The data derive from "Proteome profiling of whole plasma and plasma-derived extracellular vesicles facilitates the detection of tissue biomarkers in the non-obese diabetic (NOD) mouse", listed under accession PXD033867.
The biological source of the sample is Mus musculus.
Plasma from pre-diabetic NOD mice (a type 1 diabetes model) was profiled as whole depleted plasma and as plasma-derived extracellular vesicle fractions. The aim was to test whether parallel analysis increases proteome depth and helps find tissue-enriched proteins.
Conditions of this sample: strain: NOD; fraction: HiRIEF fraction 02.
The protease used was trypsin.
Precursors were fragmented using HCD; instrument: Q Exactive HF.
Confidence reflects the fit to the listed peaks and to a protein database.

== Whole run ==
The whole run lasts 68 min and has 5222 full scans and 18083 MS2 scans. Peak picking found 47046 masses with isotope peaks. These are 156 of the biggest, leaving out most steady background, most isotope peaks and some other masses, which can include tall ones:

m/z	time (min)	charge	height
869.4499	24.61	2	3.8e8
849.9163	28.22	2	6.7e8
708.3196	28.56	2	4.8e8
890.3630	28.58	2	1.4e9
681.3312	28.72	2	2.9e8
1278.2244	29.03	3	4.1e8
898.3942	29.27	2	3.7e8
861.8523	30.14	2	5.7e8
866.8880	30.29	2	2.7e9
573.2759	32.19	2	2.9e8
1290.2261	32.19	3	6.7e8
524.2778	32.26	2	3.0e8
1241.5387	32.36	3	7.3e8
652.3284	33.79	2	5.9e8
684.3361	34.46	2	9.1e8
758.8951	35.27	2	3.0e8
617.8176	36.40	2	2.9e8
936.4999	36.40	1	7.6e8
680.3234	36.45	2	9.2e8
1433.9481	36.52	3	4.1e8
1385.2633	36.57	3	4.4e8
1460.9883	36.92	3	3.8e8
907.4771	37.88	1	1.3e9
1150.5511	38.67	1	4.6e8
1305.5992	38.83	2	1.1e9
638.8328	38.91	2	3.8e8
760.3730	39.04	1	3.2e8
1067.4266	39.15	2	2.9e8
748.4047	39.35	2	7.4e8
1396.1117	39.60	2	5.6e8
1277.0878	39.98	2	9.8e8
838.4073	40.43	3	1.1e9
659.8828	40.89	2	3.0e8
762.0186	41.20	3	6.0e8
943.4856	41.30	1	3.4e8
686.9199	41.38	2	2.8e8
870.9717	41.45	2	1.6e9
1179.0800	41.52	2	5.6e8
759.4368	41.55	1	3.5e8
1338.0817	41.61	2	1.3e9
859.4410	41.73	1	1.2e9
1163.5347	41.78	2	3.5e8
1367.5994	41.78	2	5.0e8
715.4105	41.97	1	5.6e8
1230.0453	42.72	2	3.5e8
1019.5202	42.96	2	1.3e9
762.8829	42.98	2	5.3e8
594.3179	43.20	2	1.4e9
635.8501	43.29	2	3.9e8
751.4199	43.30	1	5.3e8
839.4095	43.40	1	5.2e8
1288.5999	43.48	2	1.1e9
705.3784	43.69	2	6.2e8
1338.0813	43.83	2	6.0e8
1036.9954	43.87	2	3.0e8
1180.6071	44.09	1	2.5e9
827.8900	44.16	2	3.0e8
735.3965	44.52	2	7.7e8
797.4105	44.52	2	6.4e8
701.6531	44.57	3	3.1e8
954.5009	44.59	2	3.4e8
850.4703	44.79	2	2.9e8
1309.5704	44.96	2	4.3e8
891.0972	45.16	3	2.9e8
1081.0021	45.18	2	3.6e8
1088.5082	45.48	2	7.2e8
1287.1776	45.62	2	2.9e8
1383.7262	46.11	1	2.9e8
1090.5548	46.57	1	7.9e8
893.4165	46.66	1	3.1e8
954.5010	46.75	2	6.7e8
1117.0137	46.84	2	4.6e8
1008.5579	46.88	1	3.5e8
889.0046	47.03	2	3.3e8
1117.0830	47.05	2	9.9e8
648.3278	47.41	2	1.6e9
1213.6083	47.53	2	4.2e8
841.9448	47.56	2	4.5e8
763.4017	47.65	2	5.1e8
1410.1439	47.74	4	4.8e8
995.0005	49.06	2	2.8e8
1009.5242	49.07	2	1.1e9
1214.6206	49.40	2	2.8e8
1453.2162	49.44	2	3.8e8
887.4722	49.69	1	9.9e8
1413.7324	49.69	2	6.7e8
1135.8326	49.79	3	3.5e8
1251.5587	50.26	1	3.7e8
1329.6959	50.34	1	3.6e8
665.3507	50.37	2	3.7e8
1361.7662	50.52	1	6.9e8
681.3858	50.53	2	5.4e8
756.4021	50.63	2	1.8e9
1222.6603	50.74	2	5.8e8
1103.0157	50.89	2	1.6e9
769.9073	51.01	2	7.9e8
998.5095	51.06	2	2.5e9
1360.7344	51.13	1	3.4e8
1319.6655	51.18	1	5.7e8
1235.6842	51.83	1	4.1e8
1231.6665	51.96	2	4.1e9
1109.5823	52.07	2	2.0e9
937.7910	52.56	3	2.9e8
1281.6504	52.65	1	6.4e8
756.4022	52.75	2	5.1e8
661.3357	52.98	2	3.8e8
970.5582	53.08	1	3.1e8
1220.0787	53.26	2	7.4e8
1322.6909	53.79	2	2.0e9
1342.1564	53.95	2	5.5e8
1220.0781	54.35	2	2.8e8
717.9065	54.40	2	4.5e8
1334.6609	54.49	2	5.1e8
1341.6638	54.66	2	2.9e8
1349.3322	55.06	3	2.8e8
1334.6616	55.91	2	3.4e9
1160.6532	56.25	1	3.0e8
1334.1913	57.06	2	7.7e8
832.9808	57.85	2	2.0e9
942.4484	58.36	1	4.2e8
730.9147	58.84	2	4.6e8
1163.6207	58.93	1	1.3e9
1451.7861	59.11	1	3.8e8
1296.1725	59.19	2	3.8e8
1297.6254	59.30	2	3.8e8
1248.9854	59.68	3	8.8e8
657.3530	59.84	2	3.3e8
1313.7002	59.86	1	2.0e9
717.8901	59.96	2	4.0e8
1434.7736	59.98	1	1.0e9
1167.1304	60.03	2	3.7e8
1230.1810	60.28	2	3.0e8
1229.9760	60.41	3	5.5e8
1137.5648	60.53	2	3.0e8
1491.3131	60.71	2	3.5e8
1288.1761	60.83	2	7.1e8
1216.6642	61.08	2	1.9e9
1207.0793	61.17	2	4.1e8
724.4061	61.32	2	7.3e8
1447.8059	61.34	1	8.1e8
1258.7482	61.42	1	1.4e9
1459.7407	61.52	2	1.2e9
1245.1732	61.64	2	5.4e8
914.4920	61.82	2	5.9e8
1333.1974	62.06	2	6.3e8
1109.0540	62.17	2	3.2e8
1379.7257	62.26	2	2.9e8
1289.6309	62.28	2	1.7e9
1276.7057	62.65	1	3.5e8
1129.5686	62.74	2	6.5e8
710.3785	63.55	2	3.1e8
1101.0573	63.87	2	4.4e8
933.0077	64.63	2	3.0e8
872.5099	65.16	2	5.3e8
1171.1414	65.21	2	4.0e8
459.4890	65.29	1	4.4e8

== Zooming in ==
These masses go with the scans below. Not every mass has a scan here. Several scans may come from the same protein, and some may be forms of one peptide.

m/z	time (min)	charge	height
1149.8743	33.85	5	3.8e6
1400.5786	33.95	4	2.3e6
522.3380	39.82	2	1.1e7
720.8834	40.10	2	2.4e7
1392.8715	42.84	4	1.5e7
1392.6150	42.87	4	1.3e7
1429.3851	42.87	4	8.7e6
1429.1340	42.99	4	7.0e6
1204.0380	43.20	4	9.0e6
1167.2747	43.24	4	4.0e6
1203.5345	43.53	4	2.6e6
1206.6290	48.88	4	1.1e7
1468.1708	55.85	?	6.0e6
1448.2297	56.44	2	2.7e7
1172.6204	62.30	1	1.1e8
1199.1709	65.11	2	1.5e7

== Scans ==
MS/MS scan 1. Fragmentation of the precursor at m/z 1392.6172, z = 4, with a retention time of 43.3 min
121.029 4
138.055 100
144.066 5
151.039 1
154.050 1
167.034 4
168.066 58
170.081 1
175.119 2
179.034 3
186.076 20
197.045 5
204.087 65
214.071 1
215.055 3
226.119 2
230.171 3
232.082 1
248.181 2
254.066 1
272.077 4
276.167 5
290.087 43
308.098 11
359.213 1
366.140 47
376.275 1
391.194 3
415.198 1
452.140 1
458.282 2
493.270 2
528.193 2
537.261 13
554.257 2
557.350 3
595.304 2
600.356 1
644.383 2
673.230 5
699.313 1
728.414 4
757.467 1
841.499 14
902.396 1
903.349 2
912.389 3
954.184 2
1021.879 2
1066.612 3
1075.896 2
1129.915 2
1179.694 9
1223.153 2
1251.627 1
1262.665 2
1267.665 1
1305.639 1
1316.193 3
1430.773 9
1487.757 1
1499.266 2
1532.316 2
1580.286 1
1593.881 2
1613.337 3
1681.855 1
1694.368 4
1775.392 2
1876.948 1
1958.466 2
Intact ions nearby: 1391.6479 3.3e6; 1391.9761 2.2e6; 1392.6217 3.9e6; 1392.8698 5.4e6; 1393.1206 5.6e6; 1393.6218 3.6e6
Peptide matches: unassigned

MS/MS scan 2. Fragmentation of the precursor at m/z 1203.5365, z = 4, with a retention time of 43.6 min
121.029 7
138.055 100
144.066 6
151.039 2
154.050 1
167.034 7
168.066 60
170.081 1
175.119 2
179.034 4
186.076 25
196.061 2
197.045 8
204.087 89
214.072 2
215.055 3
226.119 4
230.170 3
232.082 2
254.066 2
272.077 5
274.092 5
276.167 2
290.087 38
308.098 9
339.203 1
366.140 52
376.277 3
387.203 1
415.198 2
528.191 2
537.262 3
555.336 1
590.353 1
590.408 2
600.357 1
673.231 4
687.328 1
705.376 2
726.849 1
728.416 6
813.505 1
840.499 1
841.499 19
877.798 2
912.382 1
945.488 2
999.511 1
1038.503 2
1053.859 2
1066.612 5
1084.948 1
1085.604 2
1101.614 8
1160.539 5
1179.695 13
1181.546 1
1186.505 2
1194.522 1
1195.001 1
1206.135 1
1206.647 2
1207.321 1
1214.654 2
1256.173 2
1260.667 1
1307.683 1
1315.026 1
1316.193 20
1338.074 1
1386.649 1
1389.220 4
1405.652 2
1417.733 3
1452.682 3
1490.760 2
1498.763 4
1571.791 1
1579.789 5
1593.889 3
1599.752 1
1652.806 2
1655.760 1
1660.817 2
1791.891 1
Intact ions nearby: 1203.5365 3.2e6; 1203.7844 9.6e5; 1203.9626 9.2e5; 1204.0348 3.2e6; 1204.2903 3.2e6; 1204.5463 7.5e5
Peptide matches:
#1 [TMT6plex]-LQEGALPQLPPGYPPHSGAN[Glycan:HexNAc4Hex5Fuc1NeuGc2]R [0.90]
Source protein: Histidine-rich glycoprotein (Hrg, Q9ESB3)
Peak annotations:
HexNAc fragment oxonium	138.055
HexNAc oxonium	204.087
HexNAc-2H2O oxonium	168.066
HexHexNAc oxonium	366.140
NeuGc-H2O oxonium	290.087
HexNAc-H2O oxonium	186.076
Y1++	1316.193
b6	841.499
b9	1179.695
NeuGc oxonium	308.098
HexNAc fragment oxonium	144.066
b5	728.416
b8	1066.612
Y4++	1579.789
Y1+Fuc++	1389.220
Y3++	1498.763
int PQ	226.119
Y2++	1417.733
b13	1593.889
whole tag	230.170
Y1+++	877.798
Hex2HexNAc oxonium	528.191
Y5++	1660.817
y1	175.119
Y0++	1214.654
int PPGY	415.198
Y2+++	945.488
y14	1490.760
int LPQ	339.203
b3	600.357
Y3+++	999.511
a6	813.505

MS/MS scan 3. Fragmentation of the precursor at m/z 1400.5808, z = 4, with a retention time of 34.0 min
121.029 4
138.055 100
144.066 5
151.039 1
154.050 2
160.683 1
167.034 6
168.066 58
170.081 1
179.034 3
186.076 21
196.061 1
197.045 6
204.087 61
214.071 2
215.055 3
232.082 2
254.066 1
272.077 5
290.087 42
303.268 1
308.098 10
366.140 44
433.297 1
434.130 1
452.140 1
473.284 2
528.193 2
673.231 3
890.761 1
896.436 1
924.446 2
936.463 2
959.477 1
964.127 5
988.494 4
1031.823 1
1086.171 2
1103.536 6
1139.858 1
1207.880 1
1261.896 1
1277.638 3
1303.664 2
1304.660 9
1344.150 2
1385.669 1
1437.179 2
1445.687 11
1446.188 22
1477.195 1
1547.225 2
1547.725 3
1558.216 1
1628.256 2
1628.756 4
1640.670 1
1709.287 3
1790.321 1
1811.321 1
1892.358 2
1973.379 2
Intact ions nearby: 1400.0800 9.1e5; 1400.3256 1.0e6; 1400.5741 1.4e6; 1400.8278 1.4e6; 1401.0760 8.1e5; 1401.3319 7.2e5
Peptide matches: unassigned

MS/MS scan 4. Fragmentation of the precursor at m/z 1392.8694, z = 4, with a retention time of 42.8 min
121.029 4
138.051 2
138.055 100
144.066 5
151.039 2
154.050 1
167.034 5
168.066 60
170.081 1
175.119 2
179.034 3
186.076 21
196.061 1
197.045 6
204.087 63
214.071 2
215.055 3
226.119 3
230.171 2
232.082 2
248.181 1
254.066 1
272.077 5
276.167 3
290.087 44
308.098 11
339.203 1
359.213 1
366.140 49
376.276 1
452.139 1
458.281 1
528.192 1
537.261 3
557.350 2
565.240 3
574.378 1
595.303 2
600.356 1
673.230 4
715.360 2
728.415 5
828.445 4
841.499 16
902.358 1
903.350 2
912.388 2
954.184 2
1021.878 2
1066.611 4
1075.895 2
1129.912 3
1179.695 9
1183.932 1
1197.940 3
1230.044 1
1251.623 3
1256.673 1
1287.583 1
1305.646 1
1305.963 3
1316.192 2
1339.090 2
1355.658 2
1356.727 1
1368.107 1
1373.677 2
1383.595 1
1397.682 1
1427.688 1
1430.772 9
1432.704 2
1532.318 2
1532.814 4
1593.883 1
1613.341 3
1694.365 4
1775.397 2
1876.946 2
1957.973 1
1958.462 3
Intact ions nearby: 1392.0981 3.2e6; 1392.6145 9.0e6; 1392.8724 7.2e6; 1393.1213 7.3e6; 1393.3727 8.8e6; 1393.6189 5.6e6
Peptide matches: no confident match

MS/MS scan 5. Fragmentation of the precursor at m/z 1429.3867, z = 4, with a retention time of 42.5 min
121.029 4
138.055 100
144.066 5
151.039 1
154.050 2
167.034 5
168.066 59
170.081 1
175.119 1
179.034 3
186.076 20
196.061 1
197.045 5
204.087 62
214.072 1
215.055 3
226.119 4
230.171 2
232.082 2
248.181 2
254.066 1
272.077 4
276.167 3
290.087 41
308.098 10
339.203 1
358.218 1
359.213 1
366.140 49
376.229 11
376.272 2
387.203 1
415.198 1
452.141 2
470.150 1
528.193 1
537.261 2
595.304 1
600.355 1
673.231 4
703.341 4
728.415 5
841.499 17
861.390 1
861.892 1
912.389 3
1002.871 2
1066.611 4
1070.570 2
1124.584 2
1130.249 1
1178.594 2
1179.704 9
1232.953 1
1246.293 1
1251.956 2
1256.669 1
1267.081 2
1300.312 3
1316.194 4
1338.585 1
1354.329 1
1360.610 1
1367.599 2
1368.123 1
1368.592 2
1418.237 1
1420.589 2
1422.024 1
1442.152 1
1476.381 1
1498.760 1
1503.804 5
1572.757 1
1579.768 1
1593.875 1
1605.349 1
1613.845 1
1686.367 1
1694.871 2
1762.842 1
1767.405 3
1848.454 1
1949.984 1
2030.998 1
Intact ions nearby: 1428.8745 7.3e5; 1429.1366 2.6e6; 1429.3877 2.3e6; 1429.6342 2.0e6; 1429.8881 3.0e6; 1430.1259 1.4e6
Peptide matches:
#1 [TMT6plex]-LQEGALPQLPPGYPPHSGANR with an N-glycan of about 3285 Da, composition not settled, taking the precursor as the M+1 isotope peak [0.90]
Source protein: Histidine-rich glycoprotein (Hrg, Q9ESB3)
Peak annotations:
HexNAc fragment oxonium	138.055
HexNAc oxonium	204.087
HexNAc-2H2O oxonium	168.066
HexHexNAc oxonium	366.140
HexNAc-H2O oxonium	186.076
b6	841.499
b9	1179.704
HexNAc fragment oxonium	144.066
b5	728.415
int PQ	226.119
b8	1066.611
Y1++	1316.194
whole tag	230.171
b19++	1070.570
b3	600.355
Hex2HexNAc oxonium	528.193
b13	1593.875
Y3++	1498.760
int LPQ	339.203
int PPGY	415.198
y1	175.119

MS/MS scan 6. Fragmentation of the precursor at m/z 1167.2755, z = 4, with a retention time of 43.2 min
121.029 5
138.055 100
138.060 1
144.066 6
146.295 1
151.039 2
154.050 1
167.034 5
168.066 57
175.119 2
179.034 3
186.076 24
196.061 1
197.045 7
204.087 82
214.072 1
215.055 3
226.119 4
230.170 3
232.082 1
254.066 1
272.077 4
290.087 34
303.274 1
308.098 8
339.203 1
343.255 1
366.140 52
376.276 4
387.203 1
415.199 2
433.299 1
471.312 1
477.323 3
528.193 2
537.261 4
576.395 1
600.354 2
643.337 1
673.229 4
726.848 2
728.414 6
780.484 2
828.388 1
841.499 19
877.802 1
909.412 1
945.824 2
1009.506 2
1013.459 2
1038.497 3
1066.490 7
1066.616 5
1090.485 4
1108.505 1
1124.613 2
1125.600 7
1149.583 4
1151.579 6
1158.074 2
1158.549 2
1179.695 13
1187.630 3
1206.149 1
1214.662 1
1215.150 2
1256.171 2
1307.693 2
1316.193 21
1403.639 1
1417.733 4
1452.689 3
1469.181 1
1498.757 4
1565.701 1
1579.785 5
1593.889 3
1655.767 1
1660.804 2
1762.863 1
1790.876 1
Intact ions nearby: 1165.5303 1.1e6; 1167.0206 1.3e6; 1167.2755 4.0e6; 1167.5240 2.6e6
Peptide matches:
#1 [TMT6plex]-LQEGALPQLPPGYPPHSGAN[Glycan:HexNAc4Hex5NeuGc2]R selected as M+1 [0.90]
Source protein: Histidine-rich glycoprotein (Hrg, Q9ESB3)
Peak annotations:
HexNAc fragment oxonium	138.055
HexNAc oxonium	204.087
HexNAc-2H2O oxonium	168.066
HexHexNAc oxonium	366.140
NeuGc-H2O oxonium	290.087
HexNAc-H2O oxonium	186.076
Y1++	1316.193
b6	841.499
b9	1179.695
NeuGc oxonium	308.098
HexNAc fragment oxonium	144.066
b5	728.414
Y4++	1579.785
b8	1066.616
Y2++	1417.733
Y3++	1498.757
int PQ	226.119
whole tag	230.170
b13	1593.889
y1	175.119
Hex2HexNAc oxonium	528.193
Y5++	1660.804
b3	600.354
int PPGY	415.199
b2	471.312
int LPQ	339.203
Y1+++	877.802
b1	343.255
Y0++	1214.662

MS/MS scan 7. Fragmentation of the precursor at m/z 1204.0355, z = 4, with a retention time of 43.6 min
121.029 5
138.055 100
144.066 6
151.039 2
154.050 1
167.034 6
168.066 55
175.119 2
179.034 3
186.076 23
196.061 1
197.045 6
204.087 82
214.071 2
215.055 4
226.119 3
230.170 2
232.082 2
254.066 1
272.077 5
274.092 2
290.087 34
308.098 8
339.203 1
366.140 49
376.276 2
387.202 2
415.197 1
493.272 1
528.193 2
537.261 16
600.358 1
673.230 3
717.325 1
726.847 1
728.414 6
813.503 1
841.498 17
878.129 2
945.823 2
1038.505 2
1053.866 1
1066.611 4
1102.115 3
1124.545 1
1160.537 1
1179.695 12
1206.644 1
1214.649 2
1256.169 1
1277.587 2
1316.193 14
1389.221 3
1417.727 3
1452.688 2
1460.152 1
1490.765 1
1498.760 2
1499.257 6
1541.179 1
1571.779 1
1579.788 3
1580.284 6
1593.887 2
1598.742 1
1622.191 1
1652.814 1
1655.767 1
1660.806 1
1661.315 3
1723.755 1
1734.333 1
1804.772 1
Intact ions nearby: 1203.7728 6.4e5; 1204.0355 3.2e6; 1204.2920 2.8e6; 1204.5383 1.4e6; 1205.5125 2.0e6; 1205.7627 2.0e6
Peptide matches:
#1 [TMT6plex]-LQEGALPQLPPGYPPHSGAN[Glycan:HexNAc4Hex5Fuc1NeuGc2]R selected as M+2 [0.90]
Source protein: Histidine-rich glycoprotein (Hrg, Q9ESB3)
Peak annotations:
HexNAc fragment oxonium	138.055
HexNAc oxonium	204.087
HexNAc-2H2O oxonium	168.066
HexHexNAc oxonium	366.140
NeuGc-H2O oxonium	290.087
HexNAc-H2O oxonium	186.076
b6	841.498
Y1++	1316.193
b9	1179.695
NeuGc oxonium	308.098
Y4++ M+1	1580.284
HexNAc fragment oxonium	144.066
b5	728.414
Y3++ M+1	1499.257
b8	1066.611
Y1+Fuc++	1389.221
int PQ	226.119
Y4++	1579.788
Y2++	1417.727
Y5++ M+1	1661.315
whole tag	230.170
Y3++	1498.760
b13	1593.887
Hex2HexNAc oxonium	528.193
y1	175.119
Y0++	1214.649
b3	600.358
int PPGY	415.197
int LPQ	339.203
Y5++	1660.806
y14	1490.765
a6	813.503

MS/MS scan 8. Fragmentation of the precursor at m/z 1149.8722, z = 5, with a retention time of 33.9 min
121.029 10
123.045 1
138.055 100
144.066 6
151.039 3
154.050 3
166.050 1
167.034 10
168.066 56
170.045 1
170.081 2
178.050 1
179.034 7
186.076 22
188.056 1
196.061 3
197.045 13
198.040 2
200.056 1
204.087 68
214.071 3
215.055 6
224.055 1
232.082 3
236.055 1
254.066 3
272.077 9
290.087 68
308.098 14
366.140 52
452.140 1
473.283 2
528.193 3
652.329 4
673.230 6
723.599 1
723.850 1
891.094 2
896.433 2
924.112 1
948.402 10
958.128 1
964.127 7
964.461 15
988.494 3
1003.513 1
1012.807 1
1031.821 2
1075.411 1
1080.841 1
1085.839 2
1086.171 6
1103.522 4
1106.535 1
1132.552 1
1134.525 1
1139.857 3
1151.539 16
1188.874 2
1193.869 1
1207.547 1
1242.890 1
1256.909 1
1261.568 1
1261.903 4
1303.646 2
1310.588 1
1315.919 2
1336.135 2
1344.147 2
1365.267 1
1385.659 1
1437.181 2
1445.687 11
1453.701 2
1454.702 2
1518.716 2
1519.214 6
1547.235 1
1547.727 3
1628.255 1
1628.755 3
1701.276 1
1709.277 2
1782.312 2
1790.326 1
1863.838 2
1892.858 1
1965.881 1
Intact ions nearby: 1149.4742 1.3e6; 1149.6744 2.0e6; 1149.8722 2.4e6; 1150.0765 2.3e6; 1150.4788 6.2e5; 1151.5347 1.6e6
Peptide matches:
#1 [TMT6plex]-EYHTIDDHC[Carbamidomethyl]VYNSTHLGIQR carrying about 3056 Da of N-glycan of unsettled composition, taking the precursor as the M+2 isotope peak [0.90]
Source protein: Alpha-1-acid glycoprotein 2 (Orm2, P07361)
Peak annotations:
HexNAc fragment oxonium	138.055
HexNAc oxonium	204.087
NeuGc-H2O oxonium	290.087
HexNAc-2H2O oxonium	168.066
HexHexNAc oxonium	366.140
HexNAc-H2O oxonium	186.076
y16++	964.461
NeuGc oxonium	308.098
Y1++	1445.687
Y1+++	964.127
Y3+++ M+1	1086.171
HexNAc fragment oxonium	144.066
Y1+Fuc++ M+1	1519.214
b7	1103.522
b6	988.494
Y4+++	1139.857
Y3++ M+1	1628.755
Hex2HexNAc oxonium	528.193
Y2++ M+1	1547.727
Y4++	1709.277
Y2+++	1031.821
Y1+Fuc++	1518.716
Y3+++	1085.839
Y0++	1344.147
y4	473.283
Y0+++	896.433
Y3++	1628.255
Y2++	1547.235
Y5+++	1193.869
Y1+Fuc+++	1012.807

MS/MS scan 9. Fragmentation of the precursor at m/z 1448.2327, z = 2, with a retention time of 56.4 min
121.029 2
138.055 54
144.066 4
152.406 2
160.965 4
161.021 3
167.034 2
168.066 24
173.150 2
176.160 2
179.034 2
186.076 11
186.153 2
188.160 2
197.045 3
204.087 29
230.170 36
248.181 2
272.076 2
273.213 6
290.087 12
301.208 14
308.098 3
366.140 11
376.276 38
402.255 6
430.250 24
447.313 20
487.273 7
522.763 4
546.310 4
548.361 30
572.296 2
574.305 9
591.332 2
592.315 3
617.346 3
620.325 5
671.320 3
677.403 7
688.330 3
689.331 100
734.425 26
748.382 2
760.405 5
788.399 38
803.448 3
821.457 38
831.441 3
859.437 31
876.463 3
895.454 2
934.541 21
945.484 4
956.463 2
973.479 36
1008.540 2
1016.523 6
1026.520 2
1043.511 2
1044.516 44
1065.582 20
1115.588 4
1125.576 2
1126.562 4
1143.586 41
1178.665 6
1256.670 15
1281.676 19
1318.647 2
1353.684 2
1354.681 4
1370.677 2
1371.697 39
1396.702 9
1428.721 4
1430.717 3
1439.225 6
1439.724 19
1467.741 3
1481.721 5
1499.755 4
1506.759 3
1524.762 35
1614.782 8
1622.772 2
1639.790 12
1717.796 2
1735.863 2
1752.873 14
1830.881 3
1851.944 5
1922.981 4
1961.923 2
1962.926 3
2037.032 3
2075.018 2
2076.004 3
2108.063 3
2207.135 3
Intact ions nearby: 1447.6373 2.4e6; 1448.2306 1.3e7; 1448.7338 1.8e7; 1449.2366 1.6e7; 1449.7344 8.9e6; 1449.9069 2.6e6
Peptide matches:
#1 [TMT6plex]-AEGSDVANAVLDGADCIMLSGETAK[TMT6plex] [0.99]
Source protein: Pyruvate kinase PKM (Pkm, P52480)
Peak annotations:
b5	689.331
b9	1044.516
b10	1143.586
b12	1371.697
y6	821.457
y1	376.276
b6	788.399
b8	973.479
whole tag	230.170
y13	1524.762
b7	859.437
y3	548.361
y5	734.425
b2	430.250
y7	934.541
y8	1065.582
y2	447.313
y10	1281.676
p-NH3++	1439.724
b11	1256.670
y15	1752.873
b1	301.208
y14	1639.790
b4	574.305
y11	1396.702
b15	1614.782
y4	677.403
b3	487.273
a1	273.213
a2	402.255
p-H2O++	1439.225
y9	1178.665
a9	1016.523
y16	1851.944
a6	760.405
a10	1115.588
b14	1499.755
b12-NH3	1354.681
a8	945.484
a4	546.310
b13	1428.721
b10-NH3	1126.562
y17	1922.981
y12	1467.741
y18	2037.032
b17	1830.881
y19	2108.063
a7	831.441
y6-H2O	803.448
b5-H2O	671.320
y13-H2O	1506.759
b19 M+1	2076.004
b18 M+1	1962.926
y20	2207.135
b16	1717.796
b12-H2O	1353.684
b18	1961.923
b10-H2O	1125.576
y14-NH3	1622.772
b19	2075.018

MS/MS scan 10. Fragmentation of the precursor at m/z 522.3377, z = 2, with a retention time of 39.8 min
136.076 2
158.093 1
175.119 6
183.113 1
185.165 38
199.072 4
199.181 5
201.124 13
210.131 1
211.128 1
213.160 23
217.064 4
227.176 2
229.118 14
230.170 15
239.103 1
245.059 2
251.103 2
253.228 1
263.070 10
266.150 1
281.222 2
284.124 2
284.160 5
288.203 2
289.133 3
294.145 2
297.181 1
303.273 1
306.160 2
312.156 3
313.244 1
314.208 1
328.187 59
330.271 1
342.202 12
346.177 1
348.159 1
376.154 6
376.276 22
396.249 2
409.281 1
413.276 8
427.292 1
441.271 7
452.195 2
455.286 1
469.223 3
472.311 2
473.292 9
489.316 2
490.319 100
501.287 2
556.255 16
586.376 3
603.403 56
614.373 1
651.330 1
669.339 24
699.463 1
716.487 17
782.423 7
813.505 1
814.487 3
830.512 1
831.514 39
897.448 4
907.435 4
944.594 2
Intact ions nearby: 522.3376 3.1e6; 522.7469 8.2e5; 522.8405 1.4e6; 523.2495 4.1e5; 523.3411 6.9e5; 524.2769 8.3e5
Peptide matches:
#1 VLDLINK[TMT6plex] [0.99]
Source protein: Histidine-rich glycoprotein (Hrg, Q9ESB3) (or a close relative)
Peak annotations:
y2	490.319
b3	328.187
y3	603.403
y5	831.514
a2	185.165
b2	213.160
y1	376.276
y4	716.487
whole tag	230.170
int LD	229.118
int LD-CO	201.124
int LDL	342.202
y2-NH3	473.292
a4	413.276
b4	441.271
int LI-CO	199.181
y5-NH3	814.487
y3-NH3	586.376
int LI	227.176
y2-H2O	472.311
y6	944.594
y5-H2O	813.505
int LDLI	455.286
y4-NH3	699.463

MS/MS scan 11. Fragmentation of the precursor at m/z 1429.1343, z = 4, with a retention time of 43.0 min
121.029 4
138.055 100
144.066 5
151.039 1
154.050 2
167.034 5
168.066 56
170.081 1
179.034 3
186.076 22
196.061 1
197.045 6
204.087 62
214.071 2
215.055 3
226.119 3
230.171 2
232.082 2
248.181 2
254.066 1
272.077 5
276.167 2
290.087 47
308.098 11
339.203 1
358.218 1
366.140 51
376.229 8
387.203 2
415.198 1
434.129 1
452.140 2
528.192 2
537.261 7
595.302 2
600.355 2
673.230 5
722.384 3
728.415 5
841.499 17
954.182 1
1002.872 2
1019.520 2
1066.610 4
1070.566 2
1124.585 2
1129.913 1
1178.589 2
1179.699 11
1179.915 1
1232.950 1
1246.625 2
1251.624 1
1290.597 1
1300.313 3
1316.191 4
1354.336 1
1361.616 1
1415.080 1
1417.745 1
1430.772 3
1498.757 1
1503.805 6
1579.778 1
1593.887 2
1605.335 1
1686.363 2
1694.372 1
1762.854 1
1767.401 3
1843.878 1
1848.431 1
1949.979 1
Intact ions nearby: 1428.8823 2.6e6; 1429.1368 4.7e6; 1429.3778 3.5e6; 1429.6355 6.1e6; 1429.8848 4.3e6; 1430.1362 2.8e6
Peptide matches:
#1 [TMT6plex]-LQEGALPQLPPGYPPHSGANR with an N-glycan of about 3285 Da, composition not settled [0.90]
Source protein: Histidine-rich glycoprotein (Hrg, Q9ESB3)
Peak annotations:
HexNAc fragment oxonium	138.055
HexNAc oxonium	204.087
HexNAc-2H2O oxonium	168.066
HexHexNAc oxonium	366.140
HexNAc-H2O oxonium	186.076
b6	841.499
b9	1179.699
HexNAc fragment oxonium	144.066
b5	728.415
b8	1066.610
Y1++	1316.191
int PQ	226.119
whole tag	230.171
Hex2HexNAc oxonium	528.192
b19++	1070.566
b13	1593.887
b3	600.355
int LPQ	339.203
Y4++	1579.778
int PPGY	415.198
Y3++	1498.757

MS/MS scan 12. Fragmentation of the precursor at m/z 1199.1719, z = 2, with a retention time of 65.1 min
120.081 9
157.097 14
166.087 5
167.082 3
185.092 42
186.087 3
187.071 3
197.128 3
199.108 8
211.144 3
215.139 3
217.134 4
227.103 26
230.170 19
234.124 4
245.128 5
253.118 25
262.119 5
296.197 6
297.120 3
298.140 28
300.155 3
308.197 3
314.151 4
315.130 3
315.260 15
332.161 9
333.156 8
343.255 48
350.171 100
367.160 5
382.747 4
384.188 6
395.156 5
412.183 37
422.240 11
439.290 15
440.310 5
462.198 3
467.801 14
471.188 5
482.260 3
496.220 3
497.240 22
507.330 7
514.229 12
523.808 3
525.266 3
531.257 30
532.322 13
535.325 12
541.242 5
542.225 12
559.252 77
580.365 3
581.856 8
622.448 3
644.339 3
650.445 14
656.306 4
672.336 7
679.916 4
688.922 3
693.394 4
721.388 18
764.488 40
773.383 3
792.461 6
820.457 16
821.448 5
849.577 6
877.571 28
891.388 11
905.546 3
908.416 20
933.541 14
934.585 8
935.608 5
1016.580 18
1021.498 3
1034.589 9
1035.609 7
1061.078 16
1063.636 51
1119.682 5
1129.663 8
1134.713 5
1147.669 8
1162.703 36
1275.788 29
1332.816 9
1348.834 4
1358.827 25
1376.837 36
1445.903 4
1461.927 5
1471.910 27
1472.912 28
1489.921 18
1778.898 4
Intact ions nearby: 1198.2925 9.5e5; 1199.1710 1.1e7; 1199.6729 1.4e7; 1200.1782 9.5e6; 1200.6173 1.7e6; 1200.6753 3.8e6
Peptide matches:
#1 [TMT6plex]-LPPLNIGEVLTLPEANFPSF [0.99]
Source protein: Histidine-rich glycoprotein (Hrg, Q9ESB3)
Peak annotations:
y3	350.171
int PEANF	559.252
b8	1063.636
b1	343.255
int PS	185.092
b5	764.488
int PEAN	412.183
b9	1162.703
b11	1376.837
b10	1275.788
b6	877.571
int PEA	298.140
b12-H2O M+1	1472.912
b12-H2O	1471.910
int PE	227.103
b11-H2O	1358.827
y2	253.118
y4	497.240
y8	908.416
whole tag	230.170
b12	1489.921
a1	315.260
int PS-CO	157.097
b4	650.445
int PPLNI	535.325
y8-NH3	891.388
int PPLN	422.240
y3-H2O	332.161
immonium F	120.081
int PE-CO	199.108
int ANF	333.156
b7	934.585
a6	849.577
b2	440.310
int FP	245.128
a12	1461.927
a9	1134.713
int NF	262.119
y1	166.087
int FP-CO	217.134
int NF-CO	234.124
a11	1348.834
int PEANFP	656.306
int AN	186.087
y9	1021.498
int IGE	300.155
int PPL	308.197
int GE	187.071
int PS-H2O	167.082
int EAN	315.130
int LT-H2O	197.128
int LT	215.139
a4	622.448
int EAN-H2O	297.120
int PL	211.144
int EANF	462.198

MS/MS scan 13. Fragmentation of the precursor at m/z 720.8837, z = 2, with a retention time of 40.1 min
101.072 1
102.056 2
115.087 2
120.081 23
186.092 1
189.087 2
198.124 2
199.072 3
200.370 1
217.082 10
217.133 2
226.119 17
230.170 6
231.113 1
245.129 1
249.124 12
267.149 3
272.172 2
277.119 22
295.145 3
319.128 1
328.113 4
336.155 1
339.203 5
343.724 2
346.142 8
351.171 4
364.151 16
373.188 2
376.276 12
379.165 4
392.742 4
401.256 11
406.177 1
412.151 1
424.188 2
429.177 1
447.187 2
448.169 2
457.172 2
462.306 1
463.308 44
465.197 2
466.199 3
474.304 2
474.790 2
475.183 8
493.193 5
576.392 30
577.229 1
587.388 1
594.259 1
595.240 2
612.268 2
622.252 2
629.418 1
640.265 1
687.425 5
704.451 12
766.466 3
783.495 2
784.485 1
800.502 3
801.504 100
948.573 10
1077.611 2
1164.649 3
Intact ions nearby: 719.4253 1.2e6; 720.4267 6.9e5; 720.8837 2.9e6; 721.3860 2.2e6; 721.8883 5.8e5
Peptide matches:
#1 FESEFPQISK[TMT6plex] [0.99]
Source protein: Histidine-rich glycoprotein (Hrg, Q9ESB3)
Peak annotations:
y5	801.504
y2	463.308
y3	576.392
immonium F	120.081
b2	277.119
int PQ	226.119
b3	364.151
a2	249.124
y4	704.451
y1	376.276
y5++	401.256
int ES	217.082
y6	948.573
b3-H2O	346.142
b4-H2O	475.183
whole tag	230.170
b4	493.193
y4-NH3	687.425
int PQI	339.203
y5-NH3++	392.742
y8	1164.649
int ES-H2O	199.072
a5	612.268
a4	465.197
int PQ-CO	198.124
y5-H2O	783.495
y6++	474.790
b5-H2O	622.252
int ES-CO	189.087
int FP-CO	217.133
immonium E	102.056
int FPQ	373.188
y7	1077.611
b5	640.265
immonium Q	101.072
int FP	245.129
y5-NH3	784.485
a3	336.155

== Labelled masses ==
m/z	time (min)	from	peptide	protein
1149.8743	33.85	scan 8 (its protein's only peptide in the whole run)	[TMT6plex]-EYHTIDDHC[Carbamidomethyl]VYNSTHLGIQR carrying about 3056 Da of N-glycan of unsettled composition, taking the precursor as the M+2 isotope peak	Orm2 (rests on one peptide)
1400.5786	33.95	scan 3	not assigned	-
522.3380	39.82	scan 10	VLDLINK[TMT6plex]	Hrg (or a close relative)
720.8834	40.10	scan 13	FESEFPQISK[TMT6plex]	Hrg
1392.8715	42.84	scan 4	not assigned	-
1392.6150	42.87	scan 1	not assigned	-
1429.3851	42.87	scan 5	[TMT6plex]-LQEGALPQLPPGYPPHSGANR carrying about 3285 Da of N-glycan of unsettled composition, taking the precursor as the M+1 isotope peak	Hrg
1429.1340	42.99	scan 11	[TMT6plex]-LQEGALPQLPPGYPPHSGANR plus an N-glycan near 3285 Da; its composition is open	Hrg
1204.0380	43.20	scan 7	[TMT6plex]-LQEGALPQLPPGYPPHSGAN[Glycan:HexNAc4Hex5Fuc1NeuGc2]R selected as M+2	Hrg
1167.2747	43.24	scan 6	[TMT6plex]-LQEGALPQLPPGYPPHSGAN[Glycan:HexNAc4Hex5NeuGc2]R selected as M+1	Hrg
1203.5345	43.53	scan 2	[TMT6plex]-LQEGALPQLPPGYPPHSGAN[Glycan:HexNAc4Hex5Fuc1NeuGc2]R	Hrg
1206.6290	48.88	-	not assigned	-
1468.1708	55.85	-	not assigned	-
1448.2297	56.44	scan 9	[TMT6plex]-AEGSDVANAVLDGADCIMLSGETAK[TMT6plex]	Pkm
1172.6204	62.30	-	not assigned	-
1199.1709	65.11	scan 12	[TMT6plex]-LPPLNIGEVLTLPEANFPSF	Hrg

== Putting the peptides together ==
- Scans 2, 5, 6, 7, 10, 11, 12 and 13: 4 peptides of Histidine-rich glycoprotein (Hrg, Q9ESB3). These scans cover residues 34-40, 303-323, 461-480 and 508-517 of its 525 residues. 1 of the peptides could also come from a close relative.